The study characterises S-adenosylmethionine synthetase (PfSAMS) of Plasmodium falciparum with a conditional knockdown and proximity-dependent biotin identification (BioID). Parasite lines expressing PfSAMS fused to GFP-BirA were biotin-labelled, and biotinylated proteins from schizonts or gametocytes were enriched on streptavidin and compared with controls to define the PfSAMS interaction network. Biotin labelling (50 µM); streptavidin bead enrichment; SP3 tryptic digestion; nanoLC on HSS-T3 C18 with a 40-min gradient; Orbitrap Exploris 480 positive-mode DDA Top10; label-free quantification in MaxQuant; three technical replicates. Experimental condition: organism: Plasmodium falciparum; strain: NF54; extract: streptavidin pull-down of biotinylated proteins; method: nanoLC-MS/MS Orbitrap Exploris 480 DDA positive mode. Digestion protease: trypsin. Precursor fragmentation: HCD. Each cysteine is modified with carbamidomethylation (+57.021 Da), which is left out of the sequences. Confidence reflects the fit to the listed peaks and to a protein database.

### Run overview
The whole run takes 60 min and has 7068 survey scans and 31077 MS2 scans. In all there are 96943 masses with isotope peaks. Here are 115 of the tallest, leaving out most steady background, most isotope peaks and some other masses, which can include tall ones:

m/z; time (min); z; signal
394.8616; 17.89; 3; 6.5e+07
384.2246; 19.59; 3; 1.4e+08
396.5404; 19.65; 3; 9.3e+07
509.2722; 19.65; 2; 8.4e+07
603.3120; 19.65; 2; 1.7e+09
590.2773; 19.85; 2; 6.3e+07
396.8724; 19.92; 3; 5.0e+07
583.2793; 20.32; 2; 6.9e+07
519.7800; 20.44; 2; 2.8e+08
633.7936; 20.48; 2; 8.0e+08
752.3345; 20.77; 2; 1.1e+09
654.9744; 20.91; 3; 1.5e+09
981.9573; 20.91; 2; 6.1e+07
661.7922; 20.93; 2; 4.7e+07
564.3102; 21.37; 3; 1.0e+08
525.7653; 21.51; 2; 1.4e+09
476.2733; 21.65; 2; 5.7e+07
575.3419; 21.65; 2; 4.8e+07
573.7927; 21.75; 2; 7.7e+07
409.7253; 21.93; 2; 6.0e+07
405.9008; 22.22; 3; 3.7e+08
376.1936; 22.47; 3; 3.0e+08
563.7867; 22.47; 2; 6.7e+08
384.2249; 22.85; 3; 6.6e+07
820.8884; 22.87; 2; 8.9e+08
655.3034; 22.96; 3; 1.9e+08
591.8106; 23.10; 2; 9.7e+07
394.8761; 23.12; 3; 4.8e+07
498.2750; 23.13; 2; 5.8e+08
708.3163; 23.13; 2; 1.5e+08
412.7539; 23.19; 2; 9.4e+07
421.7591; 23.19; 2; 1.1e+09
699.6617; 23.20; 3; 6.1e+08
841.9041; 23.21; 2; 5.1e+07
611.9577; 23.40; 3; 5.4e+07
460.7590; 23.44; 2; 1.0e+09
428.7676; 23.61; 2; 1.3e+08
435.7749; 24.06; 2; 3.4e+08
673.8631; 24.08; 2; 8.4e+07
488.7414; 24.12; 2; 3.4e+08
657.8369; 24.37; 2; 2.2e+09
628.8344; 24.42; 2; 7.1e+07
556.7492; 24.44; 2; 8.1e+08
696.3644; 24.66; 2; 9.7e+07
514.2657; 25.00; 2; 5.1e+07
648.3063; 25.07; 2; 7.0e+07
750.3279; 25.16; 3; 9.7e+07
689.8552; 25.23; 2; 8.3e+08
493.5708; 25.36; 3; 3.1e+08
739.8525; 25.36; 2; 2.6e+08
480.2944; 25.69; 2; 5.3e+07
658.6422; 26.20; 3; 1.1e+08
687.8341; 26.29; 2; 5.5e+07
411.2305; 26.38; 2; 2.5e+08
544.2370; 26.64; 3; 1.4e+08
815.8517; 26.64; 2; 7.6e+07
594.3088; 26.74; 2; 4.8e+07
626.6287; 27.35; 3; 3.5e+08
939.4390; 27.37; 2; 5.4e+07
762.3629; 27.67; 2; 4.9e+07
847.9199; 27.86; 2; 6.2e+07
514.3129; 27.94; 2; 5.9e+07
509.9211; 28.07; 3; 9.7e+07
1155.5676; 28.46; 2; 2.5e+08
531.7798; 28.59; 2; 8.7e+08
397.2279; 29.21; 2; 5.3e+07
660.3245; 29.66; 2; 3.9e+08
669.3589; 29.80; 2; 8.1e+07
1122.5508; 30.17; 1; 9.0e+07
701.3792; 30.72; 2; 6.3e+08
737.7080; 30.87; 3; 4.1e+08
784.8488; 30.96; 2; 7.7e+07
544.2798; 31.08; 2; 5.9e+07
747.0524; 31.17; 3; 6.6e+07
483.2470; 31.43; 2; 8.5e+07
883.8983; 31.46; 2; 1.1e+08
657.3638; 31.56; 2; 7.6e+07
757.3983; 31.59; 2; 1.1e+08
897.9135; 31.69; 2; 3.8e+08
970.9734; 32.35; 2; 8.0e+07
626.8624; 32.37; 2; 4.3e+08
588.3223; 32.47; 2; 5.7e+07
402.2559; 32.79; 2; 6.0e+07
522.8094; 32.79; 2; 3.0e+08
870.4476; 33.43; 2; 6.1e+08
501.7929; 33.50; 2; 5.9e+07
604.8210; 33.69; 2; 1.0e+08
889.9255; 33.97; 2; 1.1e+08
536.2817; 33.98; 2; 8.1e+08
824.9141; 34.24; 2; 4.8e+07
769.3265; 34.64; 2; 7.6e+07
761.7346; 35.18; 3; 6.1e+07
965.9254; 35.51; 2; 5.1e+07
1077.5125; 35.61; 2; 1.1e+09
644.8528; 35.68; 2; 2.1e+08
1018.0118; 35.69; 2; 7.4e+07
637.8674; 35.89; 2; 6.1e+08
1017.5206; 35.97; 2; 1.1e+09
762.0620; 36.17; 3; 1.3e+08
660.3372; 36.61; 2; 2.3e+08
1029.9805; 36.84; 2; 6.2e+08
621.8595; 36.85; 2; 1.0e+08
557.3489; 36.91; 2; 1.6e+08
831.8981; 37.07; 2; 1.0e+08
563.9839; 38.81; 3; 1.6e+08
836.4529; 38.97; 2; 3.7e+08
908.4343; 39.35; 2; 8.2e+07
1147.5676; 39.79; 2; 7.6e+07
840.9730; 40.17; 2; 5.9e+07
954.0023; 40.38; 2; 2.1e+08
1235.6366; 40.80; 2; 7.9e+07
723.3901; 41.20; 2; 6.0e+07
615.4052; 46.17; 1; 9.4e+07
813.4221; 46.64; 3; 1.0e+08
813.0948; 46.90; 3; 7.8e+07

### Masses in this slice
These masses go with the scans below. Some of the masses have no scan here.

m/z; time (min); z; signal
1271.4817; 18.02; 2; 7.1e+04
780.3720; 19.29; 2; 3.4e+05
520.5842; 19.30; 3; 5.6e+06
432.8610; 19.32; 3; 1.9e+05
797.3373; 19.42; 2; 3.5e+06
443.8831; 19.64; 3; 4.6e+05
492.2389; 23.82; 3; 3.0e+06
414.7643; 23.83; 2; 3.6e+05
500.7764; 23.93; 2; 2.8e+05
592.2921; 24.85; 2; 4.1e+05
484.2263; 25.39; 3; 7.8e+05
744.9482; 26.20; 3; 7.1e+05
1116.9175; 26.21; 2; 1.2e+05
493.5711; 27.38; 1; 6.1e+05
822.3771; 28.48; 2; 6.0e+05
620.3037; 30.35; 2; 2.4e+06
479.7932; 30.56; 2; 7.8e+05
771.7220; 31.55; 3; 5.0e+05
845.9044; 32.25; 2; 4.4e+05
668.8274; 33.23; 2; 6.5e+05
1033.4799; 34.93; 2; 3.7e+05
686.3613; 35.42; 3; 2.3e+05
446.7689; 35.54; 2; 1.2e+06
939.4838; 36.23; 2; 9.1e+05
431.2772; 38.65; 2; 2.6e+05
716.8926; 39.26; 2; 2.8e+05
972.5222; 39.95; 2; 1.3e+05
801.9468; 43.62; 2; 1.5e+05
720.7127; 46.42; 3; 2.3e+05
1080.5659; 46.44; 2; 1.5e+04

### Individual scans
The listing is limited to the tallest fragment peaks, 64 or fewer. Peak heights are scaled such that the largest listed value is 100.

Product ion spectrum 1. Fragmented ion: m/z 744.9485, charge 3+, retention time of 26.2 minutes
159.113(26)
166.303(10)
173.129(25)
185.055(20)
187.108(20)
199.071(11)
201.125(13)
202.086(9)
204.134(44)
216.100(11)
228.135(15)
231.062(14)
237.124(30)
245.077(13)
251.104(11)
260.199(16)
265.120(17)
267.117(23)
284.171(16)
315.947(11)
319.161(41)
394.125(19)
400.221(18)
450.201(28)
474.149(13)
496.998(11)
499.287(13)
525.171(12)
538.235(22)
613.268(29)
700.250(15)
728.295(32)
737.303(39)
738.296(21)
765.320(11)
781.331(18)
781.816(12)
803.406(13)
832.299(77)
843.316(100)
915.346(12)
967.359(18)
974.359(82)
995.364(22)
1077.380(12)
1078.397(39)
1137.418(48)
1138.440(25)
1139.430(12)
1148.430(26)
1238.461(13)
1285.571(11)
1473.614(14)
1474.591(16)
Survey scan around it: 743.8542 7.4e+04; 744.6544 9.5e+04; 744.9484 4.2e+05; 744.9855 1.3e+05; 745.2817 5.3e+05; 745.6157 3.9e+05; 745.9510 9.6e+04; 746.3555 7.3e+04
Peptide call: DDKNDEDYTYMDDYMDGK (confidence 99%)
Assigned peaks:
204.134: y2
319.161: y3
450.201: y4
613.268: y5
728.295: y6
843.316: y7
974.359: y8
1137.418: y9
1238.461: y10
231.062: b2
832.299: b7
995.364: b8
187.108: y2-NH3
700.250: b6-NH3
1078.397: b9-H2O
967.359: a8
237.124: internal-YT-CO
245.077: internal-DE
265.120: internal-YT
394.125: internal-DDY
474.149: internal-NDED

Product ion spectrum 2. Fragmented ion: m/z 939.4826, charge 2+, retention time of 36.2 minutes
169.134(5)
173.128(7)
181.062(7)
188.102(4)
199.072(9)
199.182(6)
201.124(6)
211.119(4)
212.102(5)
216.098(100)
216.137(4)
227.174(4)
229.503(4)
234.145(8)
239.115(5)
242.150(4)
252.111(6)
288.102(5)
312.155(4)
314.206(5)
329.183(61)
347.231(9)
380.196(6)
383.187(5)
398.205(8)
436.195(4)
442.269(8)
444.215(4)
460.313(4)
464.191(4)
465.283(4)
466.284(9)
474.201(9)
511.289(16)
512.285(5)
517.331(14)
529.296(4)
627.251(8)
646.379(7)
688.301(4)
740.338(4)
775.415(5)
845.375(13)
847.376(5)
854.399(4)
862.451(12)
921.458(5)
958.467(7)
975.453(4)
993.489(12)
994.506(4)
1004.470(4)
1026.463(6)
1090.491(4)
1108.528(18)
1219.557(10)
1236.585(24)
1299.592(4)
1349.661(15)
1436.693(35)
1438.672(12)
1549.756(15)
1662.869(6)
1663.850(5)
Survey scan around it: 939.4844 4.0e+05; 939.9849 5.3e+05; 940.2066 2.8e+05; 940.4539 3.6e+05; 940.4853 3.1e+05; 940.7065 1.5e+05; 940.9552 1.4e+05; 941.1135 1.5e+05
Peptide call: SQLLSIQDMSEEGLLSK (confidence 99%)
Assigned peaks:
234.145: y2
347.231: y3
460.313: y4
517.331: y5
646.379: y6
775.415: y7
862.451: y8
993.489: y9
1108.528: y10
1236.585: y11
1349.661: y12
1436.693: y13
1549.756: y14
1662.869: y15
216.098: b2
329.183: b3
442.269: b4
529.296: b5
216.137: y2-H2O
1090.491: y10-H2O
1219.557: y11-NH3
199.072: b2-NH3
312.155: b3-NH3
511.289: b5-H2O
188.102: a2
173.128: internal-LS-CO
199.182: internal-LL-CO
201.124: internal-LS
227.174: internal-LL
242.150: internal-QL
314.206: internal-LLS

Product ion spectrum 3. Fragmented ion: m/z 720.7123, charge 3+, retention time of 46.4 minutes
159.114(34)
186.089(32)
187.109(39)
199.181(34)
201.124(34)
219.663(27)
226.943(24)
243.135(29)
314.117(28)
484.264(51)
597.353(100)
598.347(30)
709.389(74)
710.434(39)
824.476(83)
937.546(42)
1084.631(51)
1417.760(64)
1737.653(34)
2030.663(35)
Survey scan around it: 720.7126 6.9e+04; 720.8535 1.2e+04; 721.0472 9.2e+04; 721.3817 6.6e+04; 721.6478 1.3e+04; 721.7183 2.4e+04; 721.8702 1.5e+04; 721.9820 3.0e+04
Peptide call: VSEGQEIGEFFLNIIHTAR (confidence 90%)
Assigned peaks:
484.264: y4
597.353: y5
710.434: y6
824.476: y7
937.546: y8
1084.631: y9
1417.760: y12
709.389: y12 2+
187.109: b2
159.114: a2
186.089: internal-GQ
243.135: internal-EI

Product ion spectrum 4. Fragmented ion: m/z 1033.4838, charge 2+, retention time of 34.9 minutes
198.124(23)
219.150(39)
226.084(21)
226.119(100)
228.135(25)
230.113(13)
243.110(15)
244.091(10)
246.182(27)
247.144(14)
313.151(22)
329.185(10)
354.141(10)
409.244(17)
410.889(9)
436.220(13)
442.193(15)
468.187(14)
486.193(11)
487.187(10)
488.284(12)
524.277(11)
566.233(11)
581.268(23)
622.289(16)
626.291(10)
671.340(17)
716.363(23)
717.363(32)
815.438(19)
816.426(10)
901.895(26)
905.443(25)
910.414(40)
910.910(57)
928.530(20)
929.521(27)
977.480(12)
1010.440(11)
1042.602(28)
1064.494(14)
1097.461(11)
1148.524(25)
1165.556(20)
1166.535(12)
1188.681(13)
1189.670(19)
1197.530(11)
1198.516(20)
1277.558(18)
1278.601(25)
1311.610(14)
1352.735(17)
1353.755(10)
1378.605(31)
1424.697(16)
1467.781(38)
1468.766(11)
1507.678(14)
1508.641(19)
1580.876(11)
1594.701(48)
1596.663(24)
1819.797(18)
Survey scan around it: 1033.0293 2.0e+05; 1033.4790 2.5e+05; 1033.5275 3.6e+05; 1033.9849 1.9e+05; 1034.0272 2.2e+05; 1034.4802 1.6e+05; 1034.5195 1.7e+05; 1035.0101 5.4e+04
Peptide call: VFPQSETENESFFDYVK (confidence 90%)
Assigned peaks:
246.182: y2
409.244: y3
524.277: y4
671.340: y5
905.443: y7
1148.524: y9
1277.558: y10
1378.605: y11
1507.678: y12
1594.701: y13
1819.797: y15
910.414: y15 2+
247.144: b2
901.895: y15-NH3 2+
219.150: a2
313.151: internal-PQS
442.193: internal-PQSE
910.910: y15 2+ 13C

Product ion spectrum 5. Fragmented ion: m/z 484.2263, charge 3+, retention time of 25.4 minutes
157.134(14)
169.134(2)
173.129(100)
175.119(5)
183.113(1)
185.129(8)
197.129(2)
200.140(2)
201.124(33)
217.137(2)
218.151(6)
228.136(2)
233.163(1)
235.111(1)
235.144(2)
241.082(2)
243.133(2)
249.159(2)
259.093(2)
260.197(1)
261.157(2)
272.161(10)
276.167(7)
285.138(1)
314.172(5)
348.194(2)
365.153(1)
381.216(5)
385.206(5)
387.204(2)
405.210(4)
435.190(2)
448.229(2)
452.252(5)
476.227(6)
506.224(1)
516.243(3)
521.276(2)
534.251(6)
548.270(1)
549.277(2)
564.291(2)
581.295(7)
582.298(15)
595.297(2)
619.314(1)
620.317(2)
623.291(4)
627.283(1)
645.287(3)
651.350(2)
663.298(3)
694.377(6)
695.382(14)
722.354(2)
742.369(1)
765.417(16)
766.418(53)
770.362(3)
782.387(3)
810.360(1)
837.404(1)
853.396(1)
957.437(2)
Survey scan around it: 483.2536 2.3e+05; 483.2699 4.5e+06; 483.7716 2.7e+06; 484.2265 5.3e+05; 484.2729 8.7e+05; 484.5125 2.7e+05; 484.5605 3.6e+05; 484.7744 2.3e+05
Peptide call: ENIHFFEEETR (confidence 90%)
Assigned peaks:
175.119: y1
276.167: y2
405.210: y3
534.251: y4
663.298: y5
810.360: y6
957.437: y7
387.204: y3-H2O
516.243: y4-H2O
645.287: y5-H2O
476.227: b4-H2O
623.291: b5-H2O
770.362: b6-H2O

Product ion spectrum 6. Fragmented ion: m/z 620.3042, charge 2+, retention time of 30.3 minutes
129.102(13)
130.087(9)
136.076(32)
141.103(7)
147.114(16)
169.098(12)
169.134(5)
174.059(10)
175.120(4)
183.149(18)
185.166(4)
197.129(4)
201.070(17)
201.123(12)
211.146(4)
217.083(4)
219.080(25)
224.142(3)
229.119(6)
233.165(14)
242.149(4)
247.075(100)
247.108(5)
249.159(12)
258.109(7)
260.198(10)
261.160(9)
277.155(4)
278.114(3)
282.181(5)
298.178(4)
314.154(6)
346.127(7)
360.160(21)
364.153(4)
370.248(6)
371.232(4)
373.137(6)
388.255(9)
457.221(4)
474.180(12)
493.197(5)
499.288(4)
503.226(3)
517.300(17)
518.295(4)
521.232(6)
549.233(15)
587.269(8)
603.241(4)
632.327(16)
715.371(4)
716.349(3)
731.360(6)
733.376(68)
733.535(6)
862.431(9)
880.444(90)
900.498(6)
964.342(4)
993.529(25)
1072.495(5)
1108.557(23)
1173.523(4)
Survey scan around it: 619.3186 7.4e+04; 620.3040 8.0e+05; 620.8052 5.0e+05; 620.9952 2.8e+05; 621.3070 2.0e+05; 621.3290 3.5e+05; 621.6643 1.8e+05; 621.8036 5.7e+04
Peptide call: MDIFTDEQLK (confidence 99%)
Assigned peaks:
147.114: y1
260.198: y2
388.255: y3
517.300: y4
632.327: y5
733.376: y6
880.444: y7
993.529: y8
1108.557: y9
247.075: b2
360.160: b3
129.102: y1-H2O
130.087: y1-NH3
370.248: y3-H2O
371.232: y3-NH3
499.288: y4-H2O
715.371: y6-H2O
716.349: y6-NH3
862.431: y7-H2O
219.080: a2
201.123: internal-DI-CO
217.083: internal-TD
229.119: internal-DI
233.165: internal-IF-CO
242.149: internal-QL
258.109: internal-EQ
261.160: internal-IF
346.127: internal-TDE
364.153: internal-FTD
373.137: internal-DEQ
493.197: internal-FTDE

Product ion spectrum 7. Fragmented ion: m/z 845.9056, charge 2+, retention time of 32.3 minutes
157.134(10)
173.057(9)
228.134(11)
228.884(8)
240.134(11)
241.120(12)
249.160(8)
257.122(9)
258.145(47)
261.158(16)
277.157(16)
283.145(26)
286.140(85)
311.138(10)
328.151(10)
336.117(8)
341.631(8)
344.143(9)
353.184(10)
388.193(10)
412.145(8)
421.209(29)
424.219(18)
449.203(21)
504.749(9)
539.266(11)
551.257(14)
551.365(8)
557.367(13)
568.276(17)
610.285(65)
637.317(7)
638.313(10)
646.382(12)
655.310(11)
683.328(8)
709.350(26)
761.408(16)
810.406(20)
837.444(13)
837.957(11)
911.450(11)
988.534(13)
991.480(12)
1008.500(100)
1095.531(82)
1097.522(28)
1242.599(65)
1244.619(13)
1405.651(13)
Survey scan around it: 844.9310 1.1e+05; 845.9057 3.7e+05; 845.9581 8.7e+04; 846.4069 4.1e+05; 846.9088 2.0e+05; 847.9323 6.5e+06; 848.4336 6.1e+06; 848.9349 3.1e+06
Peptide call: N(+0.98)GLYFSPTTVGEYNK (confidence 95%)
Assigned peaks:
261.158: y2
424.219: y3
610.285: y5
709.350: y6
810.406: y7
911.450: y8
1008.500: y9
504.749: y9 2+
1095.531: y10
1242.599: y11
1405.651: y12
173.057: b2
286.140: b3
449.203: b4
991.480: y9-NH3
539.266: y10-H2O 2+
258.145: a3
421.209: a4
249.160: internal-LY-CO
277.157: internal-LY
283.145: internal-YF-CO
311.138: internal-YF

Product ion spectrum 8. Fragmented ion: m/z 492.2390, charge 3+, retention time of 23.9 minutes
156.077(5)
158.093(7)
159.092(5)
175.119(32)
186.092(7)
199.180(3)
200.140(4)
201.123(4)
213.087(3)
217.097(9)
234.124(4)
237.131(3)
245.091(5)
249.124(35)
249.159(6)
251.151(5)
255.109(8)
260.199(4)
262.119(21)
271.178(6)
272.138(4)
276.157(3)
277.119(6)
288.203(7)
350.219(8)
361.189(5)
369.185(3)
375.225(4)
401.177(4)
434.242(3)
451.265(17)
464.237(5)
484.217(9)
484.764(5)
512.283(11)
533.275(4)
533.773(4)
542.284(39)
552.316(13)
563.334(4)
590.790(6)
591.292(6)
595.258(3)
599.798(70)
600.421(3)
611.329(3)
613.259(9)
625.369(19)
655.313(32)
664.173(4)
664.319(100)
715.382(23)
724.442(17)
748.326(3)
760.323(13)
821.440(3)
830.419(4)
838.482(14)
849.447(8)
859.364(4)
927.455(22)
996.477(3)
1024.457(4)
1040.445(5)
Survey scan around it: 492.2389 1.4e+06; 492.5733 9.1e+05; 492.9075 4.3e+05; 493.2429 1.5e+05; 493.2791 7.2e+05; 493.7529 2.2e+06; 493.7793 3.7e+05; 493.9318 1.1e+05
Peptide call: FEDRPDYTYLR (confidence 99%)
Assigned peaks:
175.119: y1
288.203: y2
451.265: y3
552.316: y4
715.382: y5
830.419: y6
927.455: y7
464.237: y7 2+
542.284: y8 2+
599.798: y9 2+
664.319: y10 2+
277.119: b2
760.323: b6
1024.457: b8
158.093: y1-NH3
271.178: y2-NH3
434.242: y3-NH3
533.275: y8-H2O 2+
533.773: y8-NH3 2+
590.790: y9-H2O 2+
591.292: y9-NH3 2+
655.313: y10-H2O 2+
249.124: a2
213.087: internal-PD
272.138: internal-DR
401.177: internal-EDR
484.217: internal-DRPD

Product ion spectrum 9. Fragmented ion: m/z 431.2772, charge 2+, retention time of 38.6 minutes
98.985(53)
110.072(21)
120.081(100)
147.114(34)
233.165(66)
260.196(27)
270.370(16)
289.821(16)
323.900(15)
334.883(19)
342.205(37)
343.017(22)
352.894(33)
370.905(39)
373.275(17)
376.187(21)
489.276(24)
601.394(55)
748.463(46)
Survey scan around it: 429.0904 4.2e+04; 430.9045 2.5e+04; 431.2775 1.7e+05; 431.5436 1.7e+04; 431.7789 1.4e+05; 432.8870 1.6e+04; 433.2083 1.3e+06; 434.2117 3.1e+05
Peptide call: IFDLILK (confidence 45%); or LFDLLIK (confidence 45%)
The I/L forms fit the peaks equally well.
Assigned peaks for the first candidate:
147.114: y1
260.196: y2
373.275: y3
601.394: y5
748.463: y6
376.187: b3
489.276: b4
233.165: a2
342.205: internal-DLI
120.081: immonium F

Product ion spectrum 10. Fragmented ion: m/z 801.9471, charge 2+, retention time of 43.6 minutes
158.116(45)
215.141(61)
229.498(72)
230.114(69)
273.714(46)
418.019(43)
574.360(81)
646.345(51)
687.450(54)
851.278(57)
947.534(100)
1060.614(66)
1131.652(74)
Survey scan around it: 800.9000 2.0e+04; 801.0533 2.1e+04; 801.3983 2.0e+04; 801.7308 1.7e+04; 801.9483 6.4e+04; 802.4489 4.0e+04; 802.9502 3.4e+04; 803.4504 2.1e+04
Peptide call: ITQEAIEMILSNIK (confidence 90%)
Assigned peaks:
574.360: y5
687.450: y6
947.534: y8
1060.614: y9
1131.652: y10
215.141: b2
230.114: internal-TQ

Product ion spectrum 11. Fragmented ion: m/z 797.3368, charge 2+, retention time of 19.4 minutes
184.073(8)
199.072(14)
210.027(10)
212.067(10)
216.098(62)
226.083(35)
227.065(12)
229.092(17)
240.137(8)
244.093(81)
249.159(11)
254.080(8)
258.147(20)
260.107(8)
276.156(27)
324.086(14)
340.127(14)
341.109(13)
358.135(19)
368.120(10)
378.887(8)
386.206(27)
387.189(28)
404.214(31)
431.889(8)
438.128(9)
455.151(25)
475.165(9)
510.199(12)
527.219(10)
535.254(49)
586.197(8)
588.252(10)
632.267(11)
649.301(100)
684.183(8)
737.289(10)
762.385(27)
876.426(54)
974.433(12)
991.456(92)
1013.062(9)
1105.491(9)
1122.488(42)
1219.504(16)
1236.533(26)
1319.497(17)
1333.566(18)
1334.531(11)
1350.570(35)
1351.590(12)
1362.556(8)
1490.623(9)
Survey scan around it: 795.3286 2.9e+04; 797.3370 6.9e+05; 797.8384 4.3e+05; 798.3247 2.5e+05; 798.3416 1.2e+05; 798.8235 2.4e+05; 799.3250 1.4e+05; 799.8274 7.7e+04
Peptide call: NENNMDNINMQEK (confidence 99%)
Assigned peaks:
276.156: y2
404.214: y3
535.254: y4
649.301: y5
762.385: y6
876.426: y7
991.456: y8
1122.488: y9
1236.533: y10
1350.570: y11
244.093: b2
358.135: b3
258.147: y2-H2O
386.206: y3-H2O
387.189: y3-NH3
632.267: y5-NH3
974.433: y8-NH3
1219.504: y10-NH3
1333.566: y11-NH3
226.083: b2-H2O
227.065: b2-NH3
340.127: b3-H2O
341.109: b3-NH3
455.151: b4-NH3
586.197: b5-NH3
216.098: a2
229.092: internal-NN
260.107: internal-MQ

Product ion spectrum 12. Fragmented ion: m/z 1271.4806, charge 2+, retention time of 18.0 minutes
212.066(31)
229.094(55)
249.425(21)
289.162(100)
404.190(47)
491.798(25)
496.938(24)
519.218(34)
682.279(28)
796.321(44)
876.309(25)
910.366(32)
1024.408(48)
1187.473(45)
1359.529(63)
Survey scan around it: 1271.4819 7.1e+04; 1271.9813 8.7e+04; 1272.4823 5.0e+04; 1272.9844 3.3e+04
Peptide call: NNYGDNNNNYGDYNNNYDDNR (confidence 99%)
Assigned peaks:
289.162: y2
404.190: y3
519.218: y4
682.279: y5
796.321: y6
910.366: y7
1024.408: y8
1187.473: y9
1359.529: y11
229.094: b2
212.066: b2-NH3

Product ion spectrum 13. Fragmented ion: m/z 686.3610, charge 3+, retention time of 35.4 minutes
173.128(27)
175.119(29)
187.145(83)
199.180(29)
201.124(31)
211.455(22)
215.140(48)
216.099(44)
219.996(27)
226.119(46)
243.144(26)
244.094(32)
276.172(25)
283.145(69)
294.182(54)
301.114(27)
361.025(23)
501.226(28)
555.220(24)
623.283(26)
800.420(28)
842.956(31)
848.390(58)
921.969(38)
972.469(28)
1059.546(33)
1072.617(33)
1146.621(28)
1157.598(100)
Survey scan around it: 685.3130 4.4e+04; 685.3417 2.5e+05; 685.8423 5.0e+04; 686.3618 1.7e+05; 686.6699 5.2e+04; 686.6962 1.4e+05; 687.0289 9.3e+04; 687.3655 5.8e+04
Peptide call: LTNESLNKPLVYFEDFK (confidence 90%)
Assigned peaks:
294.182: y2
848.390: y6
1157.598: y9
800.420: y13 2+
921.969: y15 2+
215.140: b2
276.172: y2-H2O
187.145: a2

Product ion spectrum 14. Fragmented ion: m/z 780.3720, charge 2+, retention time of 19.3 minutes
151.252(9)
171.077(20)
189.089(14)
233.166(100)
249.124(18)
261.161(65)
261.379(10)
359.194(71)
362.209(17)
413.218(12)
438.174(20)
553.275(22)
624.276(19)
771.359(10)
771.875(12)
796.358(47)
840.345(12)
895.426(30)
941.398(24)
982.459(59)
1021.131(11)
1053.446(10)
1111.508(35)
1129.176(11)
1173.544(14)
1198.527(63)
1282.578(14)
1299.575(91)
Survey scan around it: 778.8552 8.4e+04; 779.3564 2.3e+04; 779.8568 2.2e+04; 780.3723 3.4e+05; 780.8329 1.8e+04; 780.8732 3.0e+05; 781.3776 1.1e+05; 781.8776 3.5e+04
Peptide call: LFTSESVNEGHPDK (confidence 99%)
Assigned peaks:
359.194: y3
553.275: y5
796.358: y7
895.426: y8
982.459: y9
1111.508: y10
1198.527: y11
1299.575: y12
261.161: b2
362.209: b3
1282.578: y12-NH3
233.166: a2
771.359: prec-H2O 2+
171.077: internal-TS-H2O
189.089: internal-TS
249.124: internal-FT
438.174: internal-NEGH

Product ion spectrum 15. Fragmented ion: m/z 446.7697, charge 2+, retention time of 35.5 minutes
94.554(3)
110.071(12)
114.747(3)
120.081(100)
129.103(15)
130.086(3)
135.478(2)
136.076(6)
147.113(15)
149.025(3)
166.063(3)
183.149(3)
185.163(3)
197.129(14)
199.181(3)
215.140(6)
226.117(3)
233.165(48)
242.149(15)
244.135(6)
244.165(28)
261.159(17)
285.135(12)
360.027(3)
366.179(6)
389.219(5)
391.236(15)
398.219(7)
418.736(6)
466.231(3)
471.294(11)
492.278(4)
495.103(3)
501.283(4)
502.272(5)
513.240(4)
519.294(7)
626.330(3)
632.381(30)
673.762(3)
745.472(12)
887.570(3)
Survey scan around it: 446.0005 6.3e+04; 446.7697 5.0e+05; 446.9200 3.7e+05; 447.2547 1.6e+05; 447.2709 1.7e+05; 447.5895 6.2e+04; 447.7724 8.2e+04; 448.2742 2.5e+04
Peptide call: FLIQFPK (confidence 99%)
Assigned peaks:
147.113: y1
244.165: y2
391.236: y3
519.294: y4
632.381: y5
745.472: y6
261.159: b2
129.103: y1-H2O
130.086: y1-NH3
501.283: y4-H2O
502.272: y4-NH3
233.165: a2
242.149: internal-IQ
389.219: internal-IQF
120.081: immonium F

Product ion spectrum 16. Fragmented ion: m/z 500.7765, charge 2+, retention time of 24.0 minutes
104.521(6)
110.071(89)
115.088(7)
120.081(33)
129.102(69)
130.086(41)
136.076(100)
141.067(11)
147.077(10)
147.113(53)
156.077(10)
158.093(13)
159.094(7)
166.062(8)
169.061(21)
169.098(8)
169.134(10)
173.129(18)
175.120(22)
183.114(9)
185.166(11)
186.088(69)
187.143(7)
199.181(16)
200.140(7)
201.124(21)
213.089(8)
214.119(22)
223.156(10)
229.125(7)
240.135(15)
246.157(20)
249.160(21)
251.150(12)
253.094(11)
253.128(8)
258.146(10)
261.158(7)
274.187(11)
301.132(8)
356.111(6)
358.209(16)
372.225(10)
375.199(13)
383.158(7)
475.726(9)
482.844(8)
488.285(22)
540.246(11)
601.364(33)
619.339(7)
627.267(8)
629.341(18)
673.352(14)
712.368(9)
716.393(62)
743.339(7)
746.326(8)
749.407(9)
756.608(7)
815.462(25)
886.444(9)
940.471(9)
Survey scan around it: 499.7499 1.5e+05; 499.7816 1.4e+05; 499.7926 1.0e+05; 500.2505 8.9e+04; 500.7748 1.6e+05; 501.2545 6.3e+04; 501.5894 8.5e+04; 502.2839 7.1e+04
Peptide call: ANVDLIEAR (confidence 99%)
Assigned peaks:
175.120: y1
246.157: y2
375.199: y3
488.285: y4
601.364: y5
716.393: y6
815.462: y7
186.088: b2
169.061: b2-NH3
383.158: b4-NH3
158.093: a2

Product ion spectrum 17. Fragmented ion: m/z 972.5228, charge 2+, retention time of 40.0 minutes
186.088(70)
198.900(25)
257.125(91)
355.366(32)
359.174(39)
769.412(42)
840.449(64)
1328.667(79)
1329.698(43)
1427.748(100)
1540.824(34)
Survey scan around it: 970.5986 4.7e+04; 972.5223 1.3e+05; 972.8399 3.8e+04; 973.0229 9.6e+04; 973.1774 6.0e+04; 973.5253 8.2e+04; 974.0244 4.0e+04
Peptide call: GQAFIVFNNIASSTLAYK (confidence 90%)
Assigned peaks:
769.412: y7
840.449: y8
1427.748: y13
186.088: b2
257.125: b3

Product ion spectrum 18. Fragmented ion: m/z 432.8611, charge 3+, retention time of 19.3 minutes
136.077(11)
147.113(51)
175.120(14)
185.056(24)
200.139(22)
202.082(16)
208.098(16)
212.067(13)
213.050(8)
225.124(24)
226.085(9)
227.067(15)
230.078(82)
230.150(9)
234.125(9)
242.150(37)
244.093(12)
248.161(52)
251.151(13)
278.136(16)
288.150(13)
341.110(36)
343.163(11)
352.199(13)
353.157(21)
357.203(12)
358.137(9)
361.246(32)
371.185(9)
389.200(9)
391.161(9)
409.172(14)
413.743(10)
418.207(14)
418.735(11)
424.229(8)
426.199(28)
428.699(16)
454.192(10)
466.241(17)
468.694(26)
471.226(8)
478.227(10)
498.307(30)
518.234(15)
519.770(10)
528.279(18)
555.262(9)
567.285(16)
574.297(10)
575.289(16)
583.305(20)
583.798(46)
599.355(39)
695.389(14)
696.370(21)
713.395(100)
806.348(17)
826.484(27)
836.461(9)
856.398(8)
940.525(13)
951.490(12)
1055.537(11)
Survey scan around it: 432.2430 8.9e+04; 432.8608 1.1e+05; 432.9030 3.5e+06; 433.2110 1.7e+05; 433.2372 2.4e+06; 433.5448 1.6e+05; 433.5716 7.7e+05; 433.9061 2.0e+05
Peptide call: NFVMDDERDR (confidence 90%)
Assigned peaks:
175.120: y1
575.289: y4
288.150: y4 2+
468.694: y7 2+
518.234: y8 2+
234.125: a2
Likely also present: LQDNINTHLTK, charge 3, m/z 432.90; its peaks: y1 147.113, b2 242.150, y2 248.161, y3 361.246, b4 471.226, y4 498.307, y5 599.355, y6 713.395, y7 826.484, y8 940.525

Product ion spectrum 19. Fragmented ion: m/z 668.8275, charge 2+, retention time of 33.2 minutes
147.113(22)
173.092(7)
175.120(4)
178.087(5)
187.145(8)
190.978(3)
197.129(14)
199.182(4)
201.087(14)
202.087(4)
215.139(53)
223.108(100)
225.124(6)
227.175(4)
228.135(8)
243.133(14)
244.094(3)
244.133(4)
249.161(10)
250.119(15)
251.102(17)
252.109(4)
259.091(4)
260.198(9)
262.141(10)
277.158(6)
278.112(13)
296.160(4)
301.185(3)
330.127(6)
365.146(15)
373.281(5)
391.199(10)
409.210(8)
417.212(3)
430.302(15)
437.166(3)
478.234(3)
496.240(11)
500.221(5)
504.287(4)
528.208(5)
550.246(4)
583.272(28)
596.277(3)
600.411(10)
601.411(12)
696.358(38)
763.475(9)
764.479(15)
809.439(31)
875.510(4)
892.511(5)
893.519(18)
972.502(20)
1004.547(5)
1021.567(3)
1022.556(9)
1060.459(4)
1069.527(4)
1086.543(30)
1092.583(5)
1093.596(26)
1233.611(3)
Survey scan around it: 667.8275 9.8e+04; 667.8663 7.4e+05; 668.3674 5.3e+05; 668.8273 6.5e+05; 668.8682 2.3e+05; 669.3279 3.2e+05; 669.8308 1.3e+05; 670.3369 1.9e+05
Peptide call: SYNYLLSSFDK (confidence 99%)
Assigned peaks:
147.113: y1
262.141: y2
409.210: y3
496.240: y4
583.272: y5
696.358: y6
809.439: y7
972.502: y8
1086.543: y9
251.102: b2
365.146: b3
528.208: b4
244.133: y2-H2O
391.199: y3-H2O
478.234: y4-H2O
1069.527: y9-NH3
223.108: a2
199.182: internal-LL-CO
227.175: internal-LL
250.119: internal-YN-CO
278.112: internal-YN
437.166: internal-SSFD
Likely also present: ELAEEYGIGLIK, charge 2, m/z 667.87; its peaks: b2 243.133, y2 260.198, y3 373.281, y4 430.302, y6 600.411, y7 763.475, y8 892.511

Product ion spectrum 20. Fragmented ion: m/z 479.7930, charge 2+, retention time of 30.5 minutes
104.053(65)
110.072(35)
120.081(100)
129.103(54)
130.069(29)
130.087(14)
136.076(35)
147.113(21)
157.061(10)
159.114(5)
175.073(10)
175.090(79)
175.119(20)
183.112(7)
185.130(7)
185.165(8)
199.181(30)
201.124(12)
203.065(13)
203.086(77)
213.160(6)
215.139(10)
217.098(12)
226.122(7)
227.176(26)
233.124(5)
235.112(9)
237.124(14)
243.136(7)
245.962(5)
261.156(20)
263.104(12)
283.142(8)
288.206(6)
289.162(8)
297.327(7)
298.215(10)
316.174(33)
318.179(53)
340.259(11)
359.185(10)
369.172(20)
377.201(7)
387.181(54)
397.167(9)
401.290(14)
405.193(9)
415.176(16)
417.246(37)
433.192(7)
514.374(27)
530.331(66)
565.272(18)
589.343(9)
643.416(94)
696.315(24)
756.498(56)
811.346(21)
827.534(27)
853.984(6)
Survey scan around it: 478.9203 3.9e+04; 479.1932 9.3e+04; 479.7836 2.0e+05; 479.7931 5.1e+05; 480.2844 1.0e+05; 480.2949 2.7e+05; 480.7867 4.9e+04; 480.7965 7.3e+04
Peptide call: MAIILVGNK (confidence 99%)
Assigned peaks:
147.113: y1
261.156: y2
318.179: y3
417.246: y4
530.331: y5
643.416: y6
756.498: y7
827.534: y8
203.086: b2
316.174: b3
129.103: y1-H2O
130.087: y1-NH3
175.090: a2
185.130: internal-AI
185.165: internal-LV-CO
199.181: internal-II-CO
213.160: internal-LV
227.176: internal-II
298.215: internal-AII
340.259: internal-IIL
104.053: immonium M

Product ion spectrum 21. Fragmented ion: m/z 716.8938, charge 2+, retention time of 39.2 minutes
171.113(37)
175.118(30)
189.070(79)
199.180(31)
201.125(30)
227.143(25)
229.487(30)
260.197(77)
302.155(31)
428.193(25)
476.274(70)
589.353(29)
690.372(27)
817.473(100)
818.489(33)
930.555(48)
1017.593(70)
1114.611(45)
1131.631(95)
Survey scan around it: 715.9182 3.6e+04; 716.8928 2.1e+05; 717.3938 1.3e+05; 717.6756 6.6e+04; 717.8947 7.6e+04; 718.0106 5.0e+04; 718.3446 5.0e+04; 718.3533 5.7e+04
Peptide call: MGLNSIDIISEIK (confidence 99%)
Assigned peaks:
260.197: y2
476.274: y4
589.353: y5
817.473: y7
930.555: y8
1017.593: y9
1131.631: y10
189.070: b2
302.155: b3
1114.611: y10-NH3
171.113: internal-GL
201.125: internal-SI

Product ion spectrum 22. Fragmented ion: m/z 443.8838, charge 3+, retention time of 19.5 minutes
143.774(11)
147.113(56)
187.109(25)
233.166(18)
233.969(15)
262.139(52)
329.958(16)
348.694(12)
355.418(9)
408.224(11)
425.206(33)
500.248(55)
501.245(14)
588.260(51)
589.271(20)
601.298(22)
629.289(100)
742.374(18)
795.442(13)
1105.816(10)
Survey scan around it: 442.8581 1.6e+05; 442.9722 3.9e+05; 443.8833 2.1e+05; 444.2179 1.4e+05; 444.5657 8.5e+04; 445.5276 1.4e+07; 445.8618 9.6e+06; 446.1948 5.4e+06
Peptide call: IRDDEIYYDK (confidence 99%)
Assigned peaks:
147.113: y1
262.139: y2
425.206: y3
588.260: y4
500.248: b4
629.289: b5
742.374: b6
601.298: a5

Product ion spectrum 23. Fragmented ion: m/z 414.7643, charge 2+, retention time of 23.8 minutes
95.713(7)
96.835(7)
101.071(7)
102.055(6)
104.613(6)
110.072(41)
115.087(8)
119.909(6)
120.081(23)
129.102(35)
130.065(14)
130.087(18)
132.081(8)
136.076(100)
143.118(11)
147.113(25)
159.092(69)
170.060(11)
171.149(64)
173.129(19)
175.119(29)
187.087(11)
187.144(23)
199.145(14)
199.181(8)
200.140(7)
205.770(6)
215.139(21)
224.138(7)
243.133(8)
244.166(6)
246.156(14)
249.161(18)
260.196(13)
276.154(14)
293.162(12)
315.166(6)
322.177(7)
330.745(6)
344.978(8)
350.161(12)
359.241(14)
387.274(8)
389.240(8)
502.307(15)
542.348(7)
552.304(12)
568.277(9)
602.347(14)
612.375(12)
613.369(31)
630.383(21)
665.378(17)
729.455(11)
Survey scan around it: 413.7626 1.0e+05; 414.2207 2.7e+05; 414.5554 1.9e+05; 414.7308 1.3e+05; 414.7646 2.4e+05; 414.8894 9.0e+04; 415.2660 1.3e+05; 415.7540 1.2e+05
Peptide call: VVQLLEK (confidence 95%)
Assigned peaks:
147.113: y1
276.154: y2
389.240: y3
630.383: y5
729.455: y6
199.145: b2
129.102: y1-H2O
130.087: y1-NH3
612.375: y5-H2O
171.149: a2
101.071: immonium Q
102.055: immonium E

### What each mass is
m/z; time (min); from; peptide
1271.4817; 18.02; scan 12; NNYGDNNNNYGDYNNNYDDNR
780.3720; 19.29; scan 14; LFTSESVNEGHPDK
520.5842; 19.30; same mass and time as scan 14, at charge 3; LFTSESVNEGHPDK
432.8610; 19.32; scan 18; NFVMDDERDR
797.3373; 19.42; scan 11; NENNMDNINMQEK
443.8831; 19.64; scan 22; IRDDEIYYDK
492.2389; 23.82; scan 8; FEDRPDYTYLR
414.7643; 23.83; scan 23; VVQLLEK
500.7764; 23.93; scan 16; ANVDLIEAR
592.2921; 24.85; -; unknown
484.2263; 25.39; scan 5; ENIHFFEEETR
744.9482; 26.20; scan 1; DDKNDEDYTYMDDYMDGK
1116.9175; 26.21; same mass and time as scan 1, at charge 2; DDKNDEDYTYMDDYMDGK
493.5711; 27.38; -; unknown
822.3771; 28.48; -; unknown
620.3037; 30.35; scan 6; MDIFTDEQLK
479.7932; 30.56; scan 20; MAIILVGNK
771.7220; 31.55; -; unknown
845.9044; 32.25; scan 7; N(+0.98)GLYFSPTTVGEYNK
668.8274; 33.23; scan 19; SYNYLLSSFDK
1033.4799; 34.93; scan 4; VFPQSETENESFFDYVK
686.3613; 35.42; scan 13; LTNESLNKPLVYFEDFK
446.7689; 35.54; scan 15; FLIQFPK
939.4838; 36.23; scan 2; SQLLSIQDMSEEGLLSK
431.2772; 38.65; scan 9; IFDLILK (I or L uncertain)
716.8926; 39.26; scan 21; MGLNSIDIISEIK
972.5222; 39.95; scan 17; GQAFIVFNNIASSTLAYK
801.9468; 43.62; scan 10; ITQEAIEMILSNIK
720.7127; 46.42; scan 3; VSEGQEIGEFFLNIIHTAR
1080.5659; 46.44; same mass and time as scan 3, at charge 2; VSEGQEIGEFFLNIIHTAR